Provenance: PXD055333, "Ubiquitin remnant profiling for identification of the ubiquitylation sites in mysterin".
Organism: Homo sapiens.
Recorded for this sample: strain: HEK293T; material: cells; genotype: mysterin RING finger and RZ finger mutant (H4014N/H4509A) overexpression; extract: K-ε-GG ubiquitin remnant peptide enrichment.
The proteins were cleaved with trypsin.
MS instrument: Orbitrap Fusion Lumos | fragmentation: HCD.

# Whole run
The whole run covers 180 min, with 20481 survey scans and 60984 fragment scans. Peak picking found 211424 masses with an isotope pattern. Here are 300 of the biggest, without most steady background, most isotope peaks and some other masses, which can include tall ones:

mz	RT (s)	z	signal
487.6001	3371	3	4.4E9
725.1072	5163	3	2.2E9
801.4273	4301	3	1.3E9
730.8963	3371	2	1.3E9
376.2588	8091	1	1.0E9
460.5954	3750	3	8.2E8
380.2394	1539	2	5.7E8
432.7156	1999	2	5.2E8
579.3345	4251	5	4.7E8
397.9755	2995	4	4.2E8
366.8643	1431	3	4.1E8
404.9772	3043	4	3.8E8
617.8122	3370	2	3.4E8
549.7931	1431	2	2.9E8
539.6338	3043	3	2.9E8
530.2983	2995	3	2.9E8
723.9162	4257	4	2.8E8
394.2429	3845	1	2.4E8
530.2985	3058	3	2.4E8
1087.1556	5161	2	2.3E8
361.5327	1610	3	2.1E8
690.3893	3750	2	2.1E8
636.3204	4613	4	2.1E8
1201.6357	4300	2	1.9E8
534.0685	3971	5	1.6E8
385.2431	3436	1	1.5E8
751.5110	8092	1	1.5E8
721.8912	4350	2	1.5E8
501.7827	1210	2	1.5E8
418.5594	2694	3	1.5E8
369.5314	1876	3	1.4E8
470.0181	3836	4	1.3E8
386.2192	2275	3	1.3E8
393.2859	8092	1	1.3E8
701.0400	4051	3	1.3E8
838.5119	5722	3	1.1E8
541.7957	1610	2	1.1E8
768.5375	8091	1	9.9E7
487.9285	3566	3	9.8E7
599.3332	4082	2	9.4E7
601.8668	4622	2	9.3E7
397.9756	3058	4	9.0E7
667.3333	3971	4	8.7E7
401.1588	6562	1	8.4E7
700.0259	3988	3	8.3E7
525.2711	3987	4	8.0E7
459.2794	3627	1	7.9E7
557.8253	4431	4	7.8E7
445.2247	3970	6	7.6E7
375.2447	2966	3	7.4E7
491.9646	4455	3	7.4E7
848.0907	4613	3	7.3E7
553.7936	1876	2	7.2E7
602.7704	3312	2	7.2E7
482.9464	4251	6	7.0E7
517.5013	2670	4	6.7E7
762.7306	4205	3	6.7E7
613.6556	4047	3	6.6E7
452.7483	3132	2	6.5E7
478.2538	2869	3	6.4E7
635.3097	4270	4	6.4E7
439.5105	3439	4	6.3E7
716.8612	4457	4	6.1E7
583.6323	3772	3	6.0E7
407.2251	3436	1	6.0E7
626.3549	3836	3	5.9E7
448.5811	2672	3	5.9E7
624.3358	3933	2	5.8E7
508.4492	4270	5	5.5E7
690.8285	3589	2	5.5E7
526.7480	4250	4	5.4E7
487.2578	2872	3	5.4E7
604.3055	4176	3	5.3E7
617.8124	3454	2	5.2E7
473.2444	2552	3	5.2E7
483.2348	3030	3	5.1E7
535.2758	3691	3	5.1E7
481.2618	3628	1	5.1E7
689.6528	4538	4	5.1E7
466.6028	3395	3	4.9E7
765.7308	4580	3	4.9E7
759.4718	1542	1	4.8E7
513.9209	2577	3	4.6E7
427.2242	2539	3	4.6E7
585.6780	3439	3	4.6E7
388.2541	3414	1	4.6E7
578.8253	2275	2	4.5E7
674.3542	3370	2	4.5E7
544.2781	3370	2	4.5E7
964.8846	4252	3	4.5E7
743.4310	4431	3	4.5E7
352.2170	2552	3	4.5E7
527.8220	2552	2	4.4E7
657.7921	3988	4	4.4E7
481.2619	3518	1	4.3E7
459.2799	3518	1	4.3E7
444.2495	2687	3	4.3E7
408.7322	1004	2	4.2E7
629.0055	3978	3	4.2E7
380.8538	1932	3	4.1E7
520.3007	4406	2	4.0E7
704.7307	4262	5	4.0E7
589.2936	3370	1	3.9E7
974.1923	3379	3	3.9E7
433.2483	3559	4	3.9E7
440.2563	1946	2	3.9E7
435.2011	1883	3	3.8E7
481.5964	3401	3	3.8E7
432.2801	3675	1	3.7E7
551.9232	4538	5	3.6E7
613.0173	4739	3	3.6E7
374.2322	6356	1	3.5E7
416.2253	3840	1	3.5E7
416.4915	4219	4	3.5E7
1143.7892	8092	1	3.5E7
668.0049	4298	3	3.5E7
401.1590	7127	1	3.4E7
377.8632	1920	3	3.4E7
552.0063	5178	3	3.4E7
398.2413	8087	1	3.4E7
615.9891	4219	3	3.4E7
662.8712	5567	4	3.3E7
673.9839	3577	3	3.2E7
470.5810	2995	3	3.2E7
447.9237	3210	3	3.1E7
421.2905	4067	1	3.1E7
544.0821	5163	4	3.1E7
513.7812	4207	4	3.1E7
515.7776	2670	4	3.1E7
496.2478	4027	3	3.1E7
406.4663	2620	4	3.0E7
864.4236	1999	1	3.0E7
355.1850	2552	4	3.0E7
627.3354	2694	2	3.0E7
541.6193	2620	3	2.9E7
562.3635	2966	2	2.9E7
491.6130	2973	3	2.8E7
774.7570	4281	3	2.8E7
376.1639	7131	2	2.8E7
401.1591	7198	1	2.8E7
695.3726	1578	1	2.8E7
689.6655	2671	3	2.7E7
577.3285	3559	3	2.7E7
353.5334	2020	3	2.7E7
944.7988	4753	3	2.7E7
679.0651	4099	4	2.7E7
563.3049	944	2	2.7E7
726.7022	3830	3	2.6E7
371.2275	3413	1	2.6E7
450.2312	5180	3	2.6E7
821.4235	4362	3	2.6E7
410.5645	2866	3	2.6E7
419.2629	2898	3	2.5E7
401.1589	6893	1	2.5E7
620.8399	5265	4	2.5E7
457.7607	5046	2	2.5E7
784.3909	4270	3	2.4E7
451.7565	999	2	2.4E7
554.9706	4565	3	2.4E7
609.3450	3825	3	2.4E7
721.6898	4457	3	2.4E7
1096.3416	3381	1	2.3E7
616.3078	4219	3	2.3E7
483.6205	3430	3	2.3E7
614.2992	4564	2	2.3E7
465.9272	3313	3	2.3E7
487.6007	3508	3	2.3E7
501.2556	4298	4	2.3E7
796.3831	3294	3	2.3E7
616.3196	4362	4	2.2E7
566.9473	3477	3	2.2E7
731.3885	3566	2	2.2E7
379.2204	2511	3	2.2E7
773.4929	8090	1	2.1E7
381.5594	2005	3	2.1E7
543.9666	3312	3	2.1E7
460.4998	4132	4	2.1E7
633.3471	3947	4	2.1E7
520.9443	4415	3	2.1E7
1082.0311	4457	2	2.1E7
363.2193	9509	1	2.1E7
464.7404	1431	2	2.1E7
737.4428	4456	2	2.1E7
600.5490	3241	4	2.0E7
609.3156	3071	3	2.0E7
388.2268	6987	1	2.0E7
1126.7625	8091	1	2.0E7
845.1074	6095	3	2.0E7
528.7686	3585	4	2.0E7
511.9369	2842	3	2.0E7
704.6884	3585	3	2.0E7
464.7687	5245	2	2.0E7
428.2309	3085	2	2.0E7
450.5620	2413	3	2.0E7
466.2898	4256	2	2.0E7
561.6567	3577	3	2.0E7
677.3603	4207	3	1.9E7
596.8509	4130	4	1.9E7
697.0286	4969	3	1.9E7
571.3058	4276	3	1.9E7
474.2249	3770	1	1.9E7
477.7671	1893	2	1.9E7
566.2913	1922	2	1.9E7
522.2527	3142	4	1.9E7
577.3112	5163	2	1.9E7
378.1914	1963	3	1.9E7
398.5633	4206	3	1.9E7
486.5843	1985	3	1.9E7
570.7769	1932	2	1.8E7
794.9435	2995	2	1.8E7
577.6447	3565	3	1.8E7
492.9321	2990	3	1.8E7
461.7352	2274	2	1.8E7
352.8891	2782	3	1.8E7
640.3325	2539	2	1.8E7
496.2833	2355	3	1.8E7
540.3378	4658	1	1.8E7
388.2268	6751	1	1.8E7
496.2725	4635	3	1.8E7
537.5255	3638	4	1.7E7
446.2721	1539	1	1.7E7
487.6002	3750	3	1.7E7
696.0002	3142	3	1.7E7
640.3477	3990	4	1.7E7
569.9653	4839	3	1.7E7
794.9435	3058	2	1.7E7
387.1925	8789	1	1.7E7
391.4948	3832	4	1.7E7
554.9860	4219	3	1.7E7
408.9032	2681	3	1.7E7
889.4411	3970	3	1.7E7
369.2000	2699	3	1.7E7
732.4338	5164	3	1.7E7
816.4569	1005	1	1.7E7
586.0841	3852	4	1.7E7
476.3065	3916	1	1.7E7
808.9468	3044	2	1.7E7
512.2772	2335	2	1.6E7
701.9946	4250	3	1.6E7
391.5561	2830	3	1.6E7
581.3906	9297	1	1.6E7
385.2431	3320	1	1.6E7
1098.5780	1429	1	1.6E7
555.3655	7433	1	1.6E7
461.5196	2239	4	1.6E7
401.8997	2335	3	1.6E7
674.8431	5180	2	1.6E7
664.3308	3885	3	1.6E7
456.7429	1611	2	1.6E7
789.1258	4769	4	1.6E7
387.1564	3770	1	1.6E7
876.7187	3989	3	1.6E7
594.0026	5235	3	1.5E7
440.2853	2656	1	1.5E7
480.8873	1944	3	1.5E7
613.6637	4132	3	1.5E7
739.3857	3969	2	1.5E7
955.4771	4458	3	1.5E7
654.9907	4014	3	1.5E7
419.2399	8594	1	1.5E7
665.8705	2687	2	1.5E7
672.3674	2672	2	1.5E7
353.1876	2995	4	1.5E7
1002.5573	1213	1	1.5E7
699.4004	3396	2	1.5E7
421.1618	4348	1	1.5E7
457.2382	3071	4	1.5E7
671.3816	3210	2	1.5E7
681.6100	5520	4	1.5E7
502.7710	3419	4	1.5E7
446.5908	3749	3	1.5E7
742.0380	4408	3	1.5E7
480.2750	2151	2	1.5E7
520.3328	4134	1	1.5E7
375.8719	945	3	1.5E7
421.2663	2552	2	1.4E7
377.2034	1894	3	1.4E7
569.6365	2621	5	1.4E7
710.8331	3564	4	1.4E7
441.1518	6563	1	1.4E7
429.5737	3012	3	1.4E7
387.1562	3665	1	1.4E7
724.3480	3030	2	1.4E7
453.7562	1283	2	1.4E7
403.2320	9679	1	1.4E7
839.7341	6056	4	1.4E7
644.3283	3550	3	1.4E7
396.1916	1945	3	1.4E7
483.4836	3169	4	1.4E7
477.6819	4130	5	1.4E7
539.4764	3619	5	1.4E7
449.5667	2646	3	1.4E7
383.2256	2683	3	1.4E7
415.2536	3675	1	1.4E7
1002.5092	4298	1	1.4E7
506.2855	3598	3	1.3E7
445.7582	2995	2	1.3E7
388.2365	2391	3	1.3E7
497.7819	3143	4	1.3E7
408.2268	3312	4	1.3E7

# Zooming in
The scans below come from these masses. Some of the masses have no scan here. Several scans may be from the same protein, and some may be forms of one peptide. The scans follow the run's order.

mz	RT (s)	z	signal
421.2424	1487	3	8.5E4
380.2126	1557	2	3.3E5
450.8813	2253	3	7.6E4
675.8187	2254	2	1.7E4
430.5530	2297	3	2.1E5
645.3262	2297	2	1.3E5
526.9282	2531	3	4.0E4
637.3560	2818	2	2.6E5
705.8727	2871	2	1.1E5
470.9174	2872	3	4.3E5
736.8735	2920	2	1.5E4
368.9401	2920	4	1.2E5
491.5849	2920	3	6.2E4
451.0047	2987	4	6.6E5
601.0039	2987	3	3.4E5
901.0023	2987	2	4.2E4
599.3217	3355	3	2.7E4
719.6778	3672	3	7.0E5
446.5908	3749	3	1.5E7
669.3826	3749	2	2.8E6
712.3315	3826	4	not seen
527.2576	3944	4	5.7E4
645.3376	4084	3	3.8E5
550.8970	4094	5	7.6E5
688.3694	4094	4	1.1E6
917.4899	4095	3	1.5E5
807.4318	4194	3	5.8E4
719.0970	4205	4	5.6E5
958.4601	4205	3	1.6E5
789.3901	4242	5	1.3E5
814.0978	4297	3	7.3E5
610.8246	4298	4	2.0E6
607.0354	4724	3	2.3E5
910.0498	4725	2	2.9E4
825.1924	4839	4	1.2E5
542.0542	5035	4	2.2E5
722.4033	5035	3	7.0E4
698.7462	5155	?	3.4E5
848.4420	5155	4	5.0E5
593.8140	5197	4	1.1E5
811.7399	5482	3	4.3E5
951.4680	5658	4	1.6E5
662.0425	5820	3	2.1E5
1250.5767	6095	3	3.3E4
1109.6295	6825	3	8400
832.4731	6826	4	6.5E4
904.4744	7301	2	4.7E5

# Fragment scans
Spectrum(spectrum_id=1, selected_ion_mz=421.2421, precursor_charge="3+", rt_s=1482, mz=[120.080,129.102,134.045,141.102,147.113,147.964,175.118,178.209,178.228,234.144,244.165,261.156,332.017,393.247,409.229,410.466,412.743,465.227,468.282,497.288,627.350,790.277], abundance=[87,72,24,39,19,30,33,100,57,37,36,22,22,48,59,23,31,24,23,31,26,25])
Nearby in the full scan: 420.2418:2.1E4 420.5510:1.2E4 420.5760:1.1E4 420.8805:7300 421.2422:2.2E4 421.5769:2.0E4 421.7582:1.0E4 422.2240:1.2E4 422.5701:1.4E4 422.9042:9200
Marked peaks: none made
ID: unknown

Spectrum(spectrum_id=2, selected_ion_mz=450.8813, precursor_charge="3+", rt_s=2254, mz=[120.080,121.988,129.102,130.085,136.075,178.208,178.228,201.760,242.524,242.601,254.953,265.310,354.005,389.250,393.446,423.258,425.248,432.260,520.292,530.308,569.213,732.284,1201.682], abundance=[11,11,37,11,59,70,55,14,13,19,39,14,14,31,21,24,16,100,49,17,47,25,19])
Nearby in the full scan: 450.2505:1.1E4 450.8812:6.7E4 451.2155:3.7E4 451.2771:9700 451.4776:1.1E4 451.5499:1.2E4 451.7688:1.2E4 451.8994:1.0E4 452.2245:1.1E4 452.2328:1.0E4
Marked peaks:
y2 +K[+114.0429]K: 389.25
y3 +M: 520.29
b5: 569.21
b6 +Y: 732.28
y1-H2O: 129.10
y1-NH3: 130.09
Imm-Y: 136.08
ID: HDC[+57.0215]VGYVMK[+114.0429]K - 0.90
Protein: Ubiquitin carboxyl-terminal hydrolase 11 (USP11, P51784)

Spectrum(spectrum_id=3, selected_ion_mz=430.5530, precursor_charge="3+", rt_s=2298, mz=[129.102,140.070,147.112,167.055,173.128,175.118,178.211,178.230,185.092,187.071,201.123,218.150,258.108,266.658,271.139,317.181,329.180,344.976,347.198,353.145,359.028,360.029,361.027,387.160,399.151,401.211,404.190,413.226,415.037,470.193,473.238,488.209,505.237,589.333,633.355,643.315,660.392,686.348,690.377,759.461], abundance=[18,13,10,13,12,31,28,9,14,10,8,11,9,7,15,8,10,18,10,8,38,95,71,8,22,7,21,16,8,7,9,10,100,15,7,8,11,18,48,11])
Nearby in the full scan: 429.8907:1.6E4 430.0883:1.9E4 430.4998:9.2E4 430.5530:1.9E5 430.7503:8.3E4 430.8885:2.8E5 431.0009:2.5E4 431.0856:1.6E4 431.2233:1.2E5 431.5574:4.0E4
Marked peaks:
y1 +R: 175.12
y3 +ND: 404.19
y4 +T: 505.24
b3 +AK[+114.0429]S: 401.21
b6 +LDG: 686.35
y3-NH3: 387.16
y4-NH3: 488.21
y6-H2O: 643.32
ID: AK[+114.0429]SLDGVTNDR - 0.99
Protein: 7-dehydrocholesterol reductase (DHCR7, Q9UBM7)

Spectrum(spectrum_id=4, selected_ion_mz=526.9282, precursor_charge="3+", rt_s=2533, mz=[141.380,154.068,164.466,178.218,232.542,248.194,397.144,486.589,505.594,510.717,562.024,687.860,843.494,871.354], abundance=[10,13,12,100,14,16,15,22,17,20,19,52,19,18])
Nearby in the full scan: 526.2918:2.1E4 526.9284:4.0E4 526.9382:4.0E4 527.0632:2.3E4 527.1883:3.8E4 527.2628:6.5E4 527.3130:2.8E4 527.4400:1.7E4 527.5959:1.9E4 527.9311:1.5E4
Marked peaks:
y8: 843.49
y13²⁺: 687.86
b10²⁺: 510.72
parent-CH4SO³⁺: 505.59
ID: GM[+15.9949]AEGHHAVNIEGLK - 0.60
Protein: KN motif and ankyrin repeat domain-containing protein 1 (KANK1, Q14678), if the peptide is right

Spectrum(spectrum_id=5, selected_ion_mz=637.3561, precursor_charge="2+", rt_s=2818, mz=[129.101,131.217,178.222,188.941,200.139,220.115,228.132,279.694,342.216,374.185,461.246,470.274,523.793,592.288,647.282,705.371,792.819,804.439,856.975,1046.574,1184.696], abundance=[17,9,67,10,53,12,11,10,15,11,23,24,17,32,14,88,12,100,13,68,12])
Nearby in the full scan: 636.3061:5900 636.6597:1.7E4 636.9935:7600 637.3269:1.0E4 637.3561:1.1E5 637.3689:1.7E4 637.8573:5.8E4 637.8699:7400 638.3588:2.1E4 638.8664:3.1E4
Marked peaks:
y4: 461.25
y5 +M: 592.29
y6 +I: 705.37
y7 +V: 804.44
y8 +K[+114.0429]: 1046.57
y8²⁺: 523.79
b2 +NI: 228.13
b3 +K[+114.0429]: 470.27
a2: 200.14
K[+114.0429]V internal: 342.22
ID: NIK[+114.0429]VIMATNR - 0.50; alternatively NIK[+114.0429]VLMATNR - 0.50
Protein: 26S proteasome regulatory subunit 7 (PSMC2, P35998) (or a close relative)

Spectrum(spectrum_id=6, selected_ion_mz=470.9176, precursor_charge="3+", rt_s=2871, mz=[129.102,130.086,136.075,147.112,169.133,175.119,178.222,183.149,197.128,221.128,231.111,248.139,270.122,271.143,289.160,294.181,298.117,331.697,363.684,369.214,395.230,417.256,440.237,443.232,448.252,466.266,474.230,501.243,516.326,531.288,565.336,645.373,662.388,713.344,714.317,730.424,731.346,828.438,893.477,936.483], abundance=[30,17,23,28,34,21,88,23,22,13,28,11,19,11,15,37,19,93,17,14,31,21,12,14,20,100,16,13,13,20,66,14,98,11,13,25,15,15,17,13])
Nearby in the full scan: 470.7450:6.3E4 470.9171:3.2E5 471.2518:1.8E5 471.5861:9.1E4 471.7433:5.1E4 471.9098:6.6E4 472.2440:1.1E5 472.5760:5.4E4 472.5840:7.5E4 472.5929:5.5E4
Marked peaks:
y1 +K: 147.11
y2 +F: 294.18
y3 +T: 395.23
y4 +A: 466.27
y5 +V: 565.34
y6 +P: 662.39
y6²⁺: 331.70
y9 +SGS: 893.48
y1-H2O: 129.10
y1-NH3: 130.09
y4-H2O: 448.25
b3-NH3: 501.24
b6-H2O: 731.35
a2: 248.14
PV-CO internal: 169.13
PV internal: 197.13
PVAT internal: 369.21
K[+114.0429]SGS internal: 474.23
ID: QFK[+114.0429]SGSPVATFK - 0.99
Protein: Glutamate-rich WD repeat-containing protein 1 (GRWD1, Q9BQ67)

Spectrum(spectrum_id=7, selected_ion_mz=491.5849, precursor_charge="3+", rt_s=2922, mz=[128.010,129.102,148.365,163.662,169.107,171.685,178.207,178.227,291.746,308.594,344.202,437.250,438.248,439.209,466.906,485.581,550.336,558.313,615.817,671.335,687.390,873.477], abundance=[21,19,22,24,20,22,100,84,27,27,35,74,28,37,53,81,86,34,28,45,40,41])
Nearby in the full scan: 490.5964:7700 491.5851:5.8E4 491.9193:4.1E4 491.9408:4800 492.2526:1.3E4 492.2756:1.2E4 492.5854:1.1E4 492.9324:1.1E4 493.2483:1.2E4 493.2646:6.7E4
Marked peaks:
y3 +VYR: 437.25
y4 +L: 550.34
y5 +H: 687.39
y5²⁺: 344.20
y6 +W: 873.48
y7²⁺ +K[+114.0429]: 558.31
parent-H2O³⁺: 485.58
ID: QGDGK[+114.0429]WHLVYR - 0.99
Protein: Copine-1 (CPNE1, Q99829)

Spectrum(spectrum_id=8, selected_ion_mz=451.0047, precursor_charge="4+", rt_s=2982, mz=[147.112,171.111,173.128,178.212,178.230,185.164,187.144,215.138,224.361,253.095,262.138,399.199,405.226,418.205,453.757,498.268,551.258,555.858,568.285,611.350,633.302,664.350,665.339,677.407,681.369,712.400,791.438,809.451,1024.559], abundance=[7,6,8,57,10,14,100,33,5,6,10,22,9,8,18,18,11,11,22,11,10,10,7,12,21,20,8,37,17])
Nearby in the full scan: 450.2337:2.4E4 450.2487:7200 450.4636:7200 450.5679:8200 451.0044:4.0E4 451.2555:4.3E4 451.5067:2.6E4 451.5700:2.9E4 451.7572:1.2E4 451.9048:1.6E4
Marked peaks:
y1 +K: 147.11
y2 +D: 262.14
y3 +H: 399.20
y4 +V: 498.27
y5 +I: 611.35
y6 +T: 712.40
y7 +P: 809.45
y7²⁺: 405.23
y8²⁺ +P: 453.76
b2 +TI: 215.14
y7-H2O: 791.44
a2: 187.14
HD internal: 253.10
PK[+114.0429]NN internal: 568.29
PK[+114.0429]NNP internal: 665.34
ID: TILPK[+114.0429]NNPPTIVHDK - 0.99
Protein: Target of Myb1 membrane trafficking protein (TOM1, O60784)

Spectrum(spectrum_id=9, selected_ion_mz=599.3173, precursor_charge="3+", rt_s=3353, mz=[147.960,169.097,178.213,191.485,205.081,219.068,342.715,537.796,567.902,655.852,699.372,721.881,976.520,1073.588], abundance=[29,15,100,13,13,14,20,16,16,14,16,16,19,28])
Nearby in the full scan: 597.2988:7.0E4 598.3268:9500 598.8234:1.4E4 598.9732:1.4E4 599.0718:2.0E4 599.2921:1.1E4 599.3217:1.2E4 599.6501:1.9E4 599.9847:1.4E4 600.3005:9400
Marked peaks:
y5²⁺: 342.72
y7 +EY: 976.52
y8 +P: 1073.59
b2 +AP: 169.10
ID: APSVPAAEPEYPK[+114.0429]GIR - 0.90
Protein: Adenylate kinase 2, mitochondrial (AK2, P54819)

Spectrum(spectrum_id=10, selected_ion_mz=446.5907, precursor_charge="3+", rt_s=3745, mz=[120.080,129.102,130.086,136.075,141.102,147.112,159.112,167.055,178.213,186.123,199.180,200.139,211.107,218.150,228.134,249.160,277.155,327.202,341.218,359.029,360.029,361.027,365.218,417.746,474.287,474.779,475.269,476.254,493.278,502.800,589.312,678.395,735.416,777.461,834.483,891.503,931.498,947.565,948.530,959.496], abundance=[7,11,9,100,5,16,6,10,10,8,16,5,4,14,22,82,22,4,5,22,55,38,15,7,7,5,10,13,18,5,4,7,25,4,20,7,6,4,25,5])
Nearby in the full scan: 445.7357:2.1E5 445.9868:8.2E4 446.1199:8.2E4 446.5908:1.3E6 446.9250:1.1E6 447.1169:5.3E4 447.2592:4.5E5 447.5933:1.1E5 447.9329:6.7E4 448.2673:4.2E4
Marked peaks:
y1 +K: 147.11
y2 +A: 218.15
y3 +F: 365.22
y4 +Q: 493.28
y5 +K[+114.0429]: 735.42
y6 +V: 834.48
y6²⁺: 417.75
y7 +N: 948.53
b2 +YI: 277.16
y1-H2O: 129.10
y1-NH3: 130.09
y2-H2O: 200.14
y4-H2O: 475.27
y4-NH3: 476.25
y7-NH3: 931.50
a2: 249.16
IN internal: 228.13
INV internal: 327.20
IIN internal: 341.22
K[+114.0429]QFA internal: 589.31
Imm-F: 120.08
Imm-Y: 136.08
ID: YIINVK[+114.0429]QFAK - 0.99
Protein: 26S proteasome regulatory subunit 7 (PSMC2, P35998)

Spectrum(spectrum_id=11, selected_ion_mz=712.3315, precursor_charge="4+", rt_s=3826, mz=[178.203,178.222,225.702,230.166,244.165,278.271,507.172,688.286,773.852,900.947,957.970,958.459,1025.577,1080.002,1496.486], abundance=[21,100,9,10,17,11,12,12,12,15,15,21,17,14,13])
Marked peaks:
y2 +PK: 244.17
y15²⁺: 957.97
y17²⁺ +PF: 1080.00
b7: 688.29
ID: LASGEDDPFDSDFSC[+57.0215]PVK[+114.0429]LHRDPK - 0.60
Protein: Nuclear pore complex protein Nup88 (NUP88, Q99567), if the peptide is right

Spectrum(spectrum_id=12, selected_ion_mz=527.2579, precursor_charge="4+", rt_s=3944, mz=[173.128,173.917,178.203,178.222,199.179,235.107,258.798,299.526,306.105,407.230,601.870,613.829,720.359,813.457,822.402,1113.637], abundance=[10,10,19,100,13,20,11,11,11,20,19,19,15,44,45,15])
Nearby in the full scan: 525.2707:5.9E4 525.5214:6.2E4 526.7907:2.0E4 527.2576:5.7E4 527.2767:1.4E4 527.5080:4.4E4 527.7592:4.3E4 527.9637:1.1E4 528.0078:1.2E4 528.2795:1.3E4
Marked peaks:
y6: 813.46
y6²⁺: 407.23
y11²⁺: 720.36
y13²⁺ +GF: 822.40
a2: 173.13
ID: LSDFGFSC[+57.0215]HLEPGEK[+114.0429]LR - 0.60
Protein: Phosphorylase b kinase gamma catalytic chain, liver/testis isoform (PHKG2, P15735), if the peptide is right

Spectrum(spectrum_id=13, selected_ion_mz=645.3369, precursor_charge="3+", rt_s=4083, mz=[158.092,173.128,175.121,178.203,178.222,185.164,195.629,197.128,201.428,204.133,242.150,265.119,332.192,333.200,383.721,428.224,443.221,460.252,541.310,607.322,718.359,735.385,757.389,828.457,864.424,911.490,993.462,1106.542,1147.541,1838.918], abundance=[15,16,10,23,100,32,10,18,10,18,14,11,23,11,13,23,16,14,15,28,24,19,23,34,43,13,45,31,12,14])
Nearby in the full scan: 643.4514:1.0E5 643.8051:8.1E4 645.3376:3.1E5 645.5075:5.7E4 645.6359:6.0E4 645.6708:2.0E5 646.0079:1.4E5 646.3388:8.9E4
Marked peaks:
y2 +GK: 204.13
y3 +Q: 332.19
y4 +Q: 460.25
y5 +F: 607.32
y6 +Q: 735.39
y7 +E: 864.42
y8 +E: 993.46
y9 +L: 1106.54
b3 +NAK[+114.0429]: 428.22
b4 +I: 541.31
b7 +SSL: 828.46
y4-NH3: 443.22
y6-NH3: 718.36
a2: 158.09
ID: NAK[+114.0429]ISSLLEEQFQQGK - 0.99
Protein: Small ribosomal subunit protein eS8 (RPS8, P62241)

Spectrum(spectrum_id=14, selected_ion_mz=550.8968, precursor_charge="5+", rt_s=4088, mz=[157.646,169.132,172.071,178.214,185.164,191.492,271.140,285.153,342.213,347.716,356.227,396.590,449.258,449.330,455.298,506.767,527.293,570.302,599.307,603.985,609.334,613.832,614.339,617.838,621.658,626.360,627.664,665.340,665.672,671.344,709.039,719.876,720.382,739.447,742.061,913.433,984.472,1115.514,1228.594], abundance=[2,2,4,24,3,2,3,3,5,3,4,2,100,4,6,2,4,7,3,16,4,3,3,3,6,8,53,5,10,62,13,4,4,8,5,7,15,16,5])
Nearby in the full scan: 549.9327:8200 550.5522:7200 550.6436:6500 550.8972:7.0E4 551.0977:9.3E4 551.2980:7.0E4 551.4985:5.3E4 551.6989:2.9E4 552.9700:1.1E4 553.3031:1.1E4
Marked peaks:
y8²⁺: 449.26
y9²⁺ +D: 506.77
y11²⁺ +TL: 613.83
y12²⁺ +D: 671.34
y13²⁺ +P: 719.88
y15³⁺ +NR: 570.30
y16³⁺ +T: 603.99
y17³⁺ +A: 627.66
y19³⁺ +LM: 709.04
y20³⁺ +V: 742.06
b2 +GN: 172.07
b3 +I: 285.15
b4 +K[+114.0429]: 527.29
b5 +V: 626.36
b6 +L: 739.45
y5-NH3: 599.31
b5-NH3: 609.33
K[+114.0429]V internal: 342.21
IK[+114.0429] internal: 356.23
IK[+114.0429]V internal: 455.30
y11²⁺ iso1: 614.34
y13²⁺ iso1: 720.38
ID: GNIK[+114.0429]VLMATNRPDTLDPALMRPGR - 0.99
Protein: 26S proteasome regulatory subunit 7 (PSMC2, P35998)

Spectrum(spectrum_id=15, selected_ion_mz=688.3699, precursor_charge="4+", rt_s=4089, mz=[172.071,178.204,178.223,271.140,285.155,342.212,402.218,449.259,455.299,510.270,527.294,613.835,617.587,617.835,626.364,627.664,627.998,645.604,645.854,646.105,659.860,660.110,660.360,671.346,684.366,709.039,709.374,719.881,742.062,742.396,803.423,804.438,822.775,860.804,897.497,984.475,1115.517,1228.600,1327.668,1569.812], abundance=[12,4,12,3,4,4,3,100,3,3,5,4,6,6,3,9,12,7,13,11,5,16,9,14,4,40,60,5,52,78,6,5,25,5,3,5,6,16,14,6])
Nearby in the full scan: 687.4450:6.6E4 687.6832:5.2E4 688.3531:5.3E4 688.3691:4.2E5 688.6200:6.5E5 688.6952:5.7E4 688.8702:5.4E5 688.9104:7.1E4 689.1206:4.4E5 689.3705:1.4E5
Same neutral mass as scan 14, in a different charge state and at about the same time. The peaks in common include that scan's b5, y8²⁺, y11²⁺, y12²⁺, y13²⁺, y17³⁺, y19³⁺ and y20³⁺.
Marked peaks:
y8²⁺: 449.26
y11²⁺ +TLD: 613.84
y12²⁺ +D: 671.35
y13²⁺ +P: 719.88
y17³⁺: 627.66
y19³⁺ +LM: 709.04
y20³⁺ +V: 742.06
y21³⁺ +K[+114.0429]: 822.78
y22⁴⁺ +I: 645.60
b2 +GN: 172.07
b3 +I: 285.16
b4 +K[+114.0429]: 527.29
b5 +V: 626.36
b4-NH3: 510.27
K[+114.0429]V internal: 342.21
IK[+114.0429]V internal: 455.30
y17³⁺ iso1: 628.00
y22⁴⁺ iso1: 645.85
y22⁴⁺ iso2: 646.11
y19³⁺ iso1: 709.37
y20³⁺ iso1: 742.40
ID: GNIK[+114.0429]VLMATNRPDTLDPALMRPGR - 0.90
Protein: 26S proteasome regulatory subunit 7 (PSMC2, P35998)

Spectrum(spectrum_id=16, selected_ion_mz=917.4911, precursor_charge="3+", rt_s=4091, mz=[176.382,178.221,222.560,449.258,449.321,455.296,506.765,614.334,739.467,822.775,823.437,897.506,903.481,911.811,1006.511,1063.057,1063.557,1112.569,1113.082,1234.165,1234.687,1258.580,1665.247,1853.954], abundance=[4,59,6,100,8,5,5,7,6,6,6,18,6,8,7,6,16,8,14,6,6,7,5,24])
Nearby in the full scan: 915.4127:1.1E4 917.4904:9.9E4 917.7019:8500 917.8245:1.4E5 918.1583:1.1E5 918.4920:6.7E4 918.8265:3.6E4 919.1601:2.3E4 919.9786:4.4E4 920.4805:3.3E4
Marked peaks:
y8: 897.51
y8²⁺: 449.26
y9²⁺ +D: 506.77
y18²⁺: 1006.51
y19²⁺ +L: 1063.06
y20²⁺ +V: 1112.57
y21³⁺ +K[+114.0429]: 822.78
b16: 1853.95
parent-NH3³⁺: 911.81
IK[+114.0429]V internal: 455.30
ID: GNIK[+114.0429]VLMATNRPDTLDPALMRPGR - 0.60
Protein: 26S proteasome regulatory subunit 7 (PSMC2, P35998), if the peptide is right

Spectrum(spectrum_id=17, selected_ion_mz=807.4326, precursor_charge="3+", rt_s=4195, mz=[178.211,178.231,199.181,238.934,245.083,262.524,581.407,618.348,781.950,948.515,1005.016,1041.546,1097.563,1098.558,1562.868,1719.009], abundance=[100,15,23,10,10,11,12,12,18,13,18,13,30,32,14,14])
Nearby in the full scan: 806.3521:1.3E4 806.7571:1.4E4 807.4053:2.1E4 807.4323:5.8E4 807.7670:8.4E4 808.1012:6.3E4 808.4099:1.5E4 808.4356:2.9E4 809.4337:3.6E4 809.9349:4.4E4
Marked peaks:
y7: 948.52
y12²⁺: 781.95
y16²⁺: 1005.02
y18²⁺ +NA: 1097.56
a2: 199.18
ID: IINADSEDPKYIINVK[+114.0429]QFAK - 0.45; alternatively IINADSEDPKYIINVKQFAK[+114.0429] - 0.10
Protein: 26S proteasome regulatory subunit 7 (PSMC2, P35998), if the peptide is right

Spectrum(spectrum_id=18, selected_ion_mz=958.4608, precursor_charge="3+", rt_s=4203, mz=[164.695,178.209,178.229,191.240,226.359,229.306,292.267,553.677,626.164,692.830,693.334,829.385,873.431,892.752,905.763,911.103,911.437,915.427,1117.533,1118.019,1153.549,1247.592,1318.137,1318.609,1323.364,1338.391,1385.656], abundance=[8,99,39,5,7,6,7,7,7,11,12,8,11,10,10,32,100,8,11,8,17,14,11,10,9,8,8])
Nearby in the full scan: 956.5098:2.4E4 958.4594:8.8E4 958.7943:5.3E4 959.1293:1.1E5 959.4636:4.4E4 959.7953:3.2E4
Marked peaks:
y11: 1247.59
y12²⁺ +H: 692.83
y17²⁺: 915.43
y20²⁺ +C[+57.0215]ML: 1117.53
y24³⁺: 911.10
y12²⁺ iso1: 693.33
y24³⁺ iso1: 911.44
ID: AAPSK[+114.0429]AC[+57.0215]MLTTATAHDGDVNVISWSR - 0.60
Protein: Glutamate-rich WD repeat-containing protein 1 (GRWD1, Q9BQ67), if the peptide is right

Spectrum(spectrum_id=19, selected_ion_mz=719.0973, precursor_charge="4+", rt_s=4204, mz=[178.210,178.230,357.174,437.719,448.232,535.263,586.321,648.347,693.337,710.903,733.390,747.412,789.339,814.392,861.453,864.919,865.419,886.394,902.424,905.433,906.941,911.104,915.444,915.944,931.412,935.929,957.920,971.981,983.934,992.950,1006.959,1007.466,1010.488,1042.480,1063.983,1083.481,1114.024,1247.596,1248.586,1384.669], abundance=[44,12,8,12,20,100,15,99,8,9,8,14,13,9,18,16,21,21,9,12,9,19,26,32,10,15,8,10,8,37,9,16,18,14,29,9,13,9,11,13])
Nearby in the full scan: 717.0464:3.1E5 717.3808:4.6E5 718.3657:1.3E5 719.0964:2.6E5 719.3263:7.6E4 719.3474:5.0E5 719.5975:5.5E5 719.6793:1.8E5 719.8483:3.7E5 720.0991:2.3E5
Marked peaks:
y3 +WSR: 448.23
y4 +S: 535.26
y5 +I: 648.35
y6 +V: 747.41
y7 +N: 861.45
y11: 1247.60
y12 +H: 1384.67
y15²⁺ +ATA: 814.39
y16²⁺ +T: 864.92
y17²⁺ +T: 915.44
y18²⁺ +L: 971.98
y24³⁺: 911.10
b8: 931.41
b19²⁺: 1006.96
b20²⁺ +N: 1063.98
y17-NH3²⁺: 906.94
PSK[+114.0429]AC[+57.0215]M internal: 789.34
y16²⁺ iso1: 865.42
y17²⁺ iso1: 915.94
b19²⁺ iso1: 1007.47
ID: AAPSK[+114.0429]AC[+57.0215]MLTTATAHDGDVNVISWSR - 0.90
Protein: Glutamate-rich WD repeat-containing protein 1 (GRWD1, Q9BQ67)

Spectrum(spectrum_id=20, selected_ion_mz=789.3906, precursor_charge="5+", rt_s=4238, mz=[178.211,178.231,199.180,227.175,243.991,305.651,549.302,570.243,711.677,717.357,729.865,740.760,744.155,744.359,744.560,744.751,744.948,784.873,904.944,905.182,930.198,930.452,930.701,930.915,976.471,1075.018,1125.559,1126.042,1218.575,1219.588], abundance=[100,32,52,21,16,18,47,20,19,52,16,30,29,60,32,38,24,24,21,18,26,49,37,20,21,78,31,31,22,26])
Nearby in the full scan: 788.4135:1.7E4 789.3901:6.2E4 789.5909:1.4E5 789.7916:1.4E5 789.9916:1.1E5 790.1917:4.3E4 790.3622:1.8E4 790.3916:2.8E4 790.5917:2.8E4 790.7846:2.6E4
Marked peaks:
y9²⁺: 549.30
y19²⁺: 1075.02
y21²⁺ +WT: 1218.58
y31⁵⁺: 744.16
b2 +LL: 227.18
a2: 199.18
y31⁵⁺ iso1: 744.36
y31⁵⁺ iso2: 744.56
ID: LLTGDC[+57.0215]QK[+114.0429]NIHLWTPTDGGSWHVDQRPFVGHTR - 0.60
Protein: Glutamate-rich WD repeat-containing protein 1 (GRWD1, Q9BQ67), if the peptide is right

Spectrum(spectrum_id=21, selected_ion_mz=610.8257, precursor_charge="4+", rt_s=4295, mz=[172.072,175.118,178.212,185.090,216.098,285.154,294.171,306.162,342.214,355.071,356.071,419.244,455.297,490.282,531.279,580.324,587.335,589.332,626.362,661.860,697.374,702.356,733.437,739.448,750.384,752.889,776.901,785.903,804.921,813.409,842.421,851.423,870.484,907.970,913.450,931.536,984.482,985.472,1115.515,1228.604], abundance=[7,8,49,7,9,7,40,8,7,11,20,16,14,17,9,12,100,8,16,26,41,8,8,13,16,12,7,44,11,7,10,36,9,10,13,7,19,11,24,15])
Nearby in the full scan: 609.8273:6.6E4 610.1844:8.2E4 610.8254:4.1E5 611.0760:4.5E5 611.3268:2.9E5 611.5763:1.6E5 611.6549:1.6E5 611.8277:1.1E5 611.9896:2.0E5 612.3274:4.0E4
Against scan 14, the neutral mass is about 310.17 Da lighter. Shared peaks include that scan's b2, b3, b5 and b6. Shifted by that mass, divided by the ion's charge: scan 14's y8²⁺ to 294.17 (y5²⁺ here).
Marked peaks:
y1 +R: 175.12
y2 +M: 306.16
y3 +L: 419.24
y4 +A: 490.28
y5 +P: 587.34
y5²⁺: 294.17
y6 +D: 702.36
y13²⁺: 750.38
y14²⁺ +A: 785.90
y15²⁺ +M: 851.42
y16²⁺ +L: 907.97
b2 +GN: 172.07
b3 +I: 285.15
b5 +K[+114.0429]V: 626.36
b6 +L: 739.45
b7 +M: 870.48
b15³⁺: 580.32
y14-H2O²⁺: 776.90
y15-H2O²⁺: 842.42
b14-NH3²⁺: 804.92
TN internal: 216.10
K[+114.0429]V internal: 342.21
IK[+114.0429]V internal: 455.30
ID: GNIK[+114.0429]VLMATNRPDTLDPALMR - 0.99
Protein: 26S proteasome regulatory subunit 7 (PSMC2, P35998)

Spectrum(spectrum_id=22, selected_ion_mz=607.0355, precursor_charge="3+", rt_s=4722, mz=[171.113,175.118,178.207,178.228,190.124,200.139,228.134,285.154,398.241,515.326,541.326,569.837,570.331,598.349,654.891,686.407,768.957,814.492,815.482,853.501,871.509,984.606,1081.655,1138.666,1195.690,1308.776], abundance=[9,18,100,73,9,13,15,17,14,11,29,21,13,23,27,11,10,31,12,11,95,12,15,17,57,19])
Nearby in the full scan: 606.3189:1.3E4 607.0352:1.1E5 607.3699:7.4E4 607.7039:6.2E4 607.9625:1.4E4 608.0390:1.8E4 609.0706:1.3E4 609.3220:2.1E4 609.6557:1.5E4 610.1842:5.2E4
Marked peaks:
y1 +R: 175.12
y4 +QVI: 515.33
y6 +GK[+114.0429]: 814.49
y7 +G: 871.51
y8 +L: 984.61
y9 +P: 1081.66
y9²⁺: 541.33
y10 +G: 1138.67
y10²⁺: 569.84
y11 +G: 1195.69
y11²⁺: 598.35
y12 +L: 1308.78
y12²⁺: 654.89
y16²⁺: 853.50
b2 +LG: 171.11
b4 +IN: 398.24
IN-CO internal: 200.14
IN internal: 228.13
GIN internal: 285.15
ID: LGINLLGGPLGGK[+114.0429]QVIR - 0.99
Protein: Serine/threonine-protein kinase Nek9 (NEK9, Q8TD19)

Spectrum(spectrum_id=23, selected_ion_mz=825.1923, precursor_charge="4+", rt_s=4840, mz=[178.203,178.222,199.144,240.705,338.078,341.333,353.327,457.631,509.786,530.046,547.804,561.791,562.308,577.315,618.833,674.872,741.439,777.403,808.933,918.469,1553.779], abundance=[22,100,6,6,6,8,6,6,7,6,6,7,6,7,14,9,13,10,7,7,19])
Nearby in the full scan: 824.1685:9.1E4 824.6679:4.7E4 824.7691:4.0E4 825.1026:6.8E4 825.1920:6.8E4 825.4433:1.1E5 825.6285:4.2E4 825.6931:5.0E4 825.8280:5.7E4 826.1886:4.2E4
Marked peaks:
y5: 562.31
y17²⁺: 918.47
b9²⁺: 561.79
b11²⁺ +LL: 674.87
ID: FINEDRLPHLLLYGPPGTGK[+114.0429]TSTILAC[+57.0215]AK picked at isotope +1 - 0.55
Protein: Replication factor C subunit 5 (RFC5, P40937), if the peptide is right

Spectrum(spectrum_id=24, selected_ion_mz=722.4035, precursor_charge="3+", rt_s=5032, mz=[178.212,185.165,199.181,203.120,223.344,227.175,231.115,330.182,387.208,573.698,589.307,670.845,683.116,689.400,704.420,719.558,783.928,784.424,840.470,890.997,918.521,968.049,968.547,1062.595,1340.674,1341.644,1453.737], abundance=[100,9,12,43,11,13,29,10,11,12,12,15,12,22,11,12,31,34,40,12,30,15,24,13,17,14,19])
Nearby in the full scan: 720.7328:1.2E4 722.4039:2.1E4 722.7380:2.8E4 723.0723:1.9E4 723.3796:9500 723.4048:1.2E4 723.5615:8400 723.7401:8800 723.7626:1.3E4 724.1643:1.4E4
Marked peaks:
y7: 689.40
y10 +HVH: 1062.60
y11²⁺ +D: 589.31
y12 +Y: 1340.67
y12²⁺: 670.85
y13 +L: 1453.74
y14²⁺ +I: 783.93
y15²⁺ +I: 840.47
y17²⁺ +GV: 918.52
y18²⁺ +V: 968.05
b2 +VM: 231.12
b3 +V: 330.18
b4 +G: 387.21
a2: 203.12
II-CO internal: 199.18
II internal: 227.18
y14²⁺ iso1: 784.42
y18²⁺ iso1: 968.55
ID: VMVGVIILYDHVHPVGAFAK - 0.99
Protein: CYFIP-related Rac1 interactor B (CYRIB, Q9NUQ9)

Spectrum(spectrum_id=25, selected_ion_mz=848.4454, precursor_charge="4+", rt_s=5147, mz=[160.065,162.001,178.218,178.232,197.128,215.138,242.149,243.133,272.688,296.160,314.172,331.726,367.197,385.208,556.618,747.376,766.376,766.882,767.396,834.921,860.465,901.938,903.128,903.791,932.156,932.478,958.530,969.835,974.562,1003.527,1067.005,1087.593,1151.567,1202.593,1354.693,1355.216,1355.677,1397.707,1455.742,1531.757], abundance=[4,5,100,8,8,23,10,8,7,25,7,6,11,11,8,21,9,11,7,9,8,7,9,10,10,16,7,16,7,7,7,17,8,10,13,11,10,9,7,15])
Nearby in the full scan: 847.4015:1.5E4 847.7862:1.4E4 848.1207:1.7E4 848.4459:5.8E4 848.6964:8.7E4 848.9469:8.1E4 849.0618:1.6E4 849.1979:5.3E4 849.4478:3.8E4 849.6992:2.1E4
Marked peaks:
y7: 860.47
y16²⁺: 958.53
b7: 747.38
b9 +GK: 932.48
ID: LKATM[+15.9949]DAGKLVSDEMVVELIEKNLETPLC[+57.0215]K - 0.30; alternatively LKATMDAGKLVSDEM[+15.9949]VVELIEKNLETPLC[+57.0215]K - 0.05
Protein: Adenylate kinase 2, mitochondrial (AK2, P54819), if the peptide is right

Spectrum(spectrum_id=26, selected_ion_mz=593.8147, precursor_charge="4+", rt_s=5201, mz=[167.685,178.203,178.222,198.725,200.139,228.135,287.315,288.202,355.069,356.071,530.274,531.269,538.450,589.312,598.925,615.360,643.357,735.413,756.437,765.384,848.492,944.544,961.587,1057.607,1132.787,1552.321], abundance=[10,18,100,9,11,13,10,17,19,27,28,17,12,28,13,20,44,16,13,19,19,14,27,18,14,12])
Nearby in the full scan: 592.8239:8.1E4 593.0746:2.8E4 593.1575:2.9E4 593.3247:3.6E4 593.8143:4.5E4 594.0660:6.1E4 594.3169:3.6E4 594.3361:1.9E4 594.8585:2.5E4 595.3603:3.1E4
Marked peaks:
y2 +LR: 288.20
y4 +WD: 589.31
y6 +K[+114.0429]I: 944.54
y7 +L: 1057.61
y13²⁺: 765.38
b4: 530.27
b5 +L: 643.36
b6 +L: 756.44
a5: 615.36
ID: REPFLLSGGDDGALK[+114.0429]IWDLR - 0.90
Protein: Glutamate-rich WD repeat-containing protein 1 (GRWD1, Q9BQ67)

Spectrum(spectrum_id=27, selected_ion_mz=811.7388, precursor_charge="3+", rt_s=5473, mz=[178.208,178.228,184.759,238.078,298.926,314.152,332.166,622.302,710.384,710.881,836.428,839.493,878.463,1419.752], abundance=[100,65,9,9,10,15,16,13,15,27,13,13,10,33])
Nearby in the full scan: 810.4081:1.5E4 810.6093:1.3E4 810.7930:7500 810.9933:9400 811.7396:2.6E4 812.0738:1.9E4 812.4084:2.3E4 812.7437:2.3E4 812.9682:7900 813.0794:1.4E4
Marked peaks:
y6: 622.30
y8 +TL: 836.43
y12: 1419.75
y12²⁺: 710.38
b3 +MSL: 332.17
b3-H2O: 314.15
ID: MSLFYAEATPMLK[+114.0429]TLSDATTK - 0.60
Protein: CYFIP-related Rac1 interactor B (CYRIB, Q9NUQ9), if the peptide is right

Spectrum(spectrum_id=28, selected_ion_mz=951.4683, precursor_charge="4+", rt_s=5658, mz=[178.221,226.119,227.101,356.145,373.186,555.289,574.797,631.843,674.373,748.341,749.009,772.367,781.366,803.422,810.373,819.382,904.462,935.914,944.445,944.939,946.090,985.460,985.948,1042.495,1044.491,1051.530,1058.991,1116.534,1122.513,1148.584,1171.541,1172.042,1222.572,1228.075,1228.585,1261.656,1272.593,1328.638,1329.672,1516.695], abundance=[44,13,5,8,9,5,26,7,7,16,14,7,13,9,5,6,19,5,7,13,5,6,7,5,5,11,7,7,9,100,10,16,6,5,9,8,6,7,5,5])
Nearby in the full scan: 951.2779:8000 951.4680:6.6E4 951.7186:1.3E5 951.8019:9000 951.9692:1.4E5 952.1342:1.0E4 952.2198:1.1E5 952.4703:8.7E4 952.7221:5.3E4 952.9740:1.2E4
Marked peaks:
y6: 674.37
y7 +E: 803.42
y8 +T: 904.46
y9 +F: 1051.53
y10 +P: 1148.58
y10²⁺: 574.80
y11 +L: 1261.66
b9: 1042.50
b17²⁺: 1044.49
b5-H2O: 555.29
PQ internal: 226.12
PE internal: 227.10
PEE internal: 356.15
PQF internal: 373.19
ID: LSPQFPNEEDSFHK[+114.0429]FVAPEEVLPFTEGDILEK - 0.90
Protein: Translation initiation factor eIF2B subunit beta (EIF2B2, P49770)

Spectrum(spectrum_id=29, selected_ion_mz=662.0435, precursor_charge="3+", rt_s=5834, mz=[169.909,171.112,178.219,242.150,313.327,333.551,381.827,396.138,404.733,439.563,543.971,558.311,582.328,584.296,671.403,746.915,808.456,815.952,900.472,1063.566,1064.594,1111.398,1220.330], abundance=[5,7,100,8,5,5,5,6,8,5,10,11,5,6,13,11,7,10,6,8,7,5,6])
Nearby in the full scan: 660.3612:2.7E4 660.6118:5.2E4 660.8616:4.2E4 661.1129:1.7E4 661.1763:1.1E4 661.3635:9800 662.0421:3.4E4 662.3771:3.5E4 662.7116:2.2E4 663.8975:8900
Marked peaks:
y4: 558.31
y5 +L: 671.40
y6 +H: 808.46
y6²⁺: 404.73
y12²⁺: 746.92
b2 +GL: 171.11
b3 +A: 242.15
b10: 1063.57
ID: GLALHDILTEIHLFVHR - 0.90
Protein: Replication factor C subunit 5 (RFC5, P40937)

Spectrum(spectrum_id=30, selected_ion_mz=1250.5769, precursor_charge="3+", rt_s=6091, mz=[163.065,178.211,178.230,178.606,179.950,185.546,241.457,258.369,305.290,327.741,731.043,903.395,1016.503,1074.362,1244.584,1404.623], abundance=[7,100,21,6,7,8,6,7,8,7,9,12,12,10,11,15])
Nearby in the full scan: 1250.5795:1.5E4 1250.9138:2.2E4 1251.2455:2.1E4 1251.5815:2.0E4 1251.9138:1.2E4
Marked peaks:
y8: 903.40
y9 +I: 1016.50
y11 +DI: 1244.58
y12 +C[+57.0215]: 1404.62
ID: IEK[+114.0429]ATDGSLQSEDWALNMEIC[+57.0215]DIINETEEGPK - 0.60
Protein: Target of Myb1 membrane trafficking protein (TOM1, O60784), if the peptide is right

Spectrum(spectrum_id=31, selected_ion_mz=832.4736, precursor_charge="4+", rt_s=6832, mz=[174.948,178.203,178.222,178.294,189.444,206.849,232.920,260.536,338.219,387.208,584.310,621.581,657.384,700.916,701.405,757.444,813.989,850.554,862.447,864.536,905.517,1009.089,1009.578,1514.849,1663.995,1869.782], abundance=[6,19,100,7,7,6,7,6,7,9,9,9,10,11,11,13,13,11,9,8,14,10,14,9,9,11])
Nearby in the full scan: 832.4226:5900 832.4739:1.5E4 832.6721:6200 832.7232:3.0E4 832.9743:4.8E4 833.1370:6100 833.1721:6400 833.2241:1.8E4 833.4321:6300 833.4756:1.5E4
Marked peaks:
y8: 850.55
y12²⁺: 657.38
y13²⁺ +S: 700.92
y14²⁺ +L: 757.44
y15²⁺ +L: 813.99
y18²⁺ +YQV: 1009.09
b3 +LLC[+57.0215]: 387.21
PPLFE internal: 584.31
ID: LLC[+57.0215]INPPLFEIYQVLLSPTQHHVALIGIK - 0.90
Protein: Nuclear pore complex protein Nup88 (NUP88, Q99567)

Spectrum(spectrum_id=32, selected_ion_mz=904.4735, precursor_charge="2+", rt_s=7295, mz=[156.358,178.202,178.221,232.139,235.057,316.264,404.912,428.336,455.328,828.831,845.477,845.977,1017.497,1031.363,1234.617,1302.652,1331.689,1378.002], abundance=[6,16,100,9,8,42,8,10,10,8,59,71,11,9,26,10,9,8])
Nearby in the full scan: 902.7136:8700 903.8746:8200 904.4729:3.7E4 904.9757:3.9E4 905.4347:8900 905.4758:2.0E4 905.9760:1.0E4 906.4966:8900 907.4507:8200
Marked peaks: none made
ID: unidentified

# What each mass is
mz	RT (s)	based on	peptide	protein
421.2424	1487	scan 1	unassigned	-
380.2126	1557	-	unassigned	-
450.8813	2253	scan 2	HDC[+57.0215]VGYVMK[+114.0429]K	USP11
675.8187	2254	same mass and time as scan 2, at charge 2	HDC[+57.0215]VGYVMK[+114.0429]K	USP11
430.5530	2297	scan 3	AK[+114.0429]SLDGVTNDR	DHCR7
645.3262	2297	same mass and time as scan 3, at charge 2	AK[+114.0429]SLDGVTNDR	DHCR7
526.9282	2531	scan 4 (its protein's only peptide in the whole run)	GM[+15.9949]AEGHHAVNIEGLK (uncertain)	KANK1, if the peptide is right (rests on one peptide)
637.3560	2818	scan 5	NIK[+114.0429]VIMATNR (I or L uncertain)	PSMC2 (or a close relative)
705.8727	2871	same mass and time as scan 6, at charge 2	QFK[+114.0429]SGSPVATFK	GRWD1
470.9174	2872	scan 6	QFK[+114.0429]SGSPVATFK	GRWD1
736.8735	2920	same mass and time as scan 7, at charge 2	QGDGK[+114.0429]WHLVYR	CPNE1
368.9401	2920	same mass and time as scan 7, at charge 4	QGDGK[+114.0429]WHLVYR	CPNE1
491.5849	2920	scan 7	QGDGK[+114.0429]WHLVYR	CPNE1
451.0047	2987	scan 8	TILPK[+114.0429]NNPPTIVHDK	TOM1
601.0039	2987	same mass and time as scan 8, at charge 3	TILPK[+114.0429]NNPPTIVHDK	TOM1
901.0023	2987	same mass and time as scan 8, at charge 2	TILPK[+114.0429]NNPPTIVHDK	TOM1
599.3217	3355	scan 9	APSVPAAEPEYPK[+114.0429]GIR	AK2
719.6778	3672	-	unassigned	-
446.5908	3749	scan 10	YIINVK[+114.0429]QFAK	PSMC2
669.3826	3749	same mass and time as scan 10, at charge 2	YIINVK[+114.0429]QFAK	PSMC2
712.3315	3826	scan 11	LASGEDDPFDSDFSC[+57.0215]PVK[+114.0429]LHRDPK (uncertain)	NUP88, if the peptide is right
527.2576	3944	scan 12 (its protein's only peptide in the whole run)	LSDFGFSC[+57.0215]HLEPGEK[+114.0429]LR (uncertain)	PHKG2, if the peptide is right (rests on one peptide)
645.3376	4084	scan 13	NAK[+114.0429]ISSLLEEQFQQGK	RPS8
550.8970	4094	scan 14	GNIK[+114.0429]VLMATNRPDTLDPALMRPGR	PSMC2
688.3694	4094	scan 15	GNIK[+114.0429]VLMATNRPDTLDPALMRPGR	PSMC2
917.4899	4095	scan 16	GNIK[+114.0429]VLMATNRPDTLDPALMRPGR (uncertain)	PSMC2, if the peptide is right
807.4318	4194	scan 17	IINADSEDPKYIINVK[+114.0429]QFAK (only a guess)	PSMC2, if the peptide is right
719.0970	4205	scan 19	AAPSK[+114.0429]AC[+57.0215]MLTTATAHDGDVNVISWSR	GRWD1
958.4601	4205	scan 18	AAPSK[+114.0429]AC[+57.0215]MLTTATAHDGDVNVISWSR (uncertain)	GRWD1, if the peptide is right
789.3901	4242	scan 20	LLTGDC[+57.0215]QK[+114.0429]NIHLWTPTDGGSWHVDQRPFVGHTR (uncertain)	GRWD1, if the peptide is right
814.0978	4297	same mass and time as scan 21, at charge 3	GNIK[+114.0429]VLMATNRPDTLDPALMR	PSMC2
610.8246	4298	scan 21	GNIK[+114.0429]VLMATNRPDTLDPALMR	PSMC2
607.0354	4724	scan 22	LGINLLGGPLGGK[+114.0429]QVIR	NEK9
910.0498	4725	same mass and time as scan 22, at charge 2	LGINLLGGPLGGK[+114.0429]QVIR	NEK9
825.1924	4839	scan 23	FINEDRLPHLLLYGPPGTGK[+114.0429]TSTILAC[+57.0215]AK picked at isotope +1 (uncertain)	RFC5, if the peptide is right
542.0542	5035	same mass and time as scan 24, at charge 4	VMVGVIILYDHVHPVGAFAK	CYRIB
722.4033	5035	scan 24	VMVGVIILYDHVHPVGAFAK	CYRIB
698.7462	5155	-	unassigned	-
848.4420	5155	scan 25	LKATM[+15.9949]DAGKLVSDEMVVELIEKNLETPLC[+57.0215]K (only a guess)	AK2, if the peptide is right
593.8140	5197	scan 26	REPFLLSGGDDGALK[+114.0429]IWDLR	GRWD1
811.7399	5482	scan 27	MSLFYAEATPMLK[+114.0429]TLSDATTK (uncertain)	CYRIB, if the peptide is right
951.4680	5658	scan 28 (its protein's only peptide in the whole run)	LSPQFPNEEDSFHK[+114.0429]FVAPEEVLPFTEGDILEK	EIF2B2 (rests on one peptide)
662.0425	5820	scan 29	GLALHDILTEIHLFVHR	RFC5
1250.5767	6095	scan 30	IEK[+114.0429]ATDGSLQSEDWALNMEIC[+57.0215]DIINETEEGPK (uncertain)	TOM1, if the peptide is right
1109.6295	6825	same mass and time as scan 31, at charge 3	LLC[+57.0215]INPPLFEIYQVLLSPTQHHVALIGIK	NUP88
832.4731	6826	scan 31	LLC[+57.0215]INPPLFEIYQVLLSPTQHHVALIGIK	NUP88
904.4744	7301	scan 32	unassigned	-

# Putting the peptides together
- Scans 5, 10, 14, 15 and 21: 4 peptides of 26S proteasome regulatory subunit 7 (PSMC2, P35998). These scans cover residues 111-120 and 313-336 of its 433 residues. 1 of the peptides could also come from a close relative. Scans 16 and 17 may belong here too.
- Scans 6, 19 and 26: 3 peptides of Glutamate-rich WD repeat-containing protein 1 (GRWD1, Q9BQ67). These scans cover residues 293-350 of its 446 residues. Scans 18 and 20 may belong here too.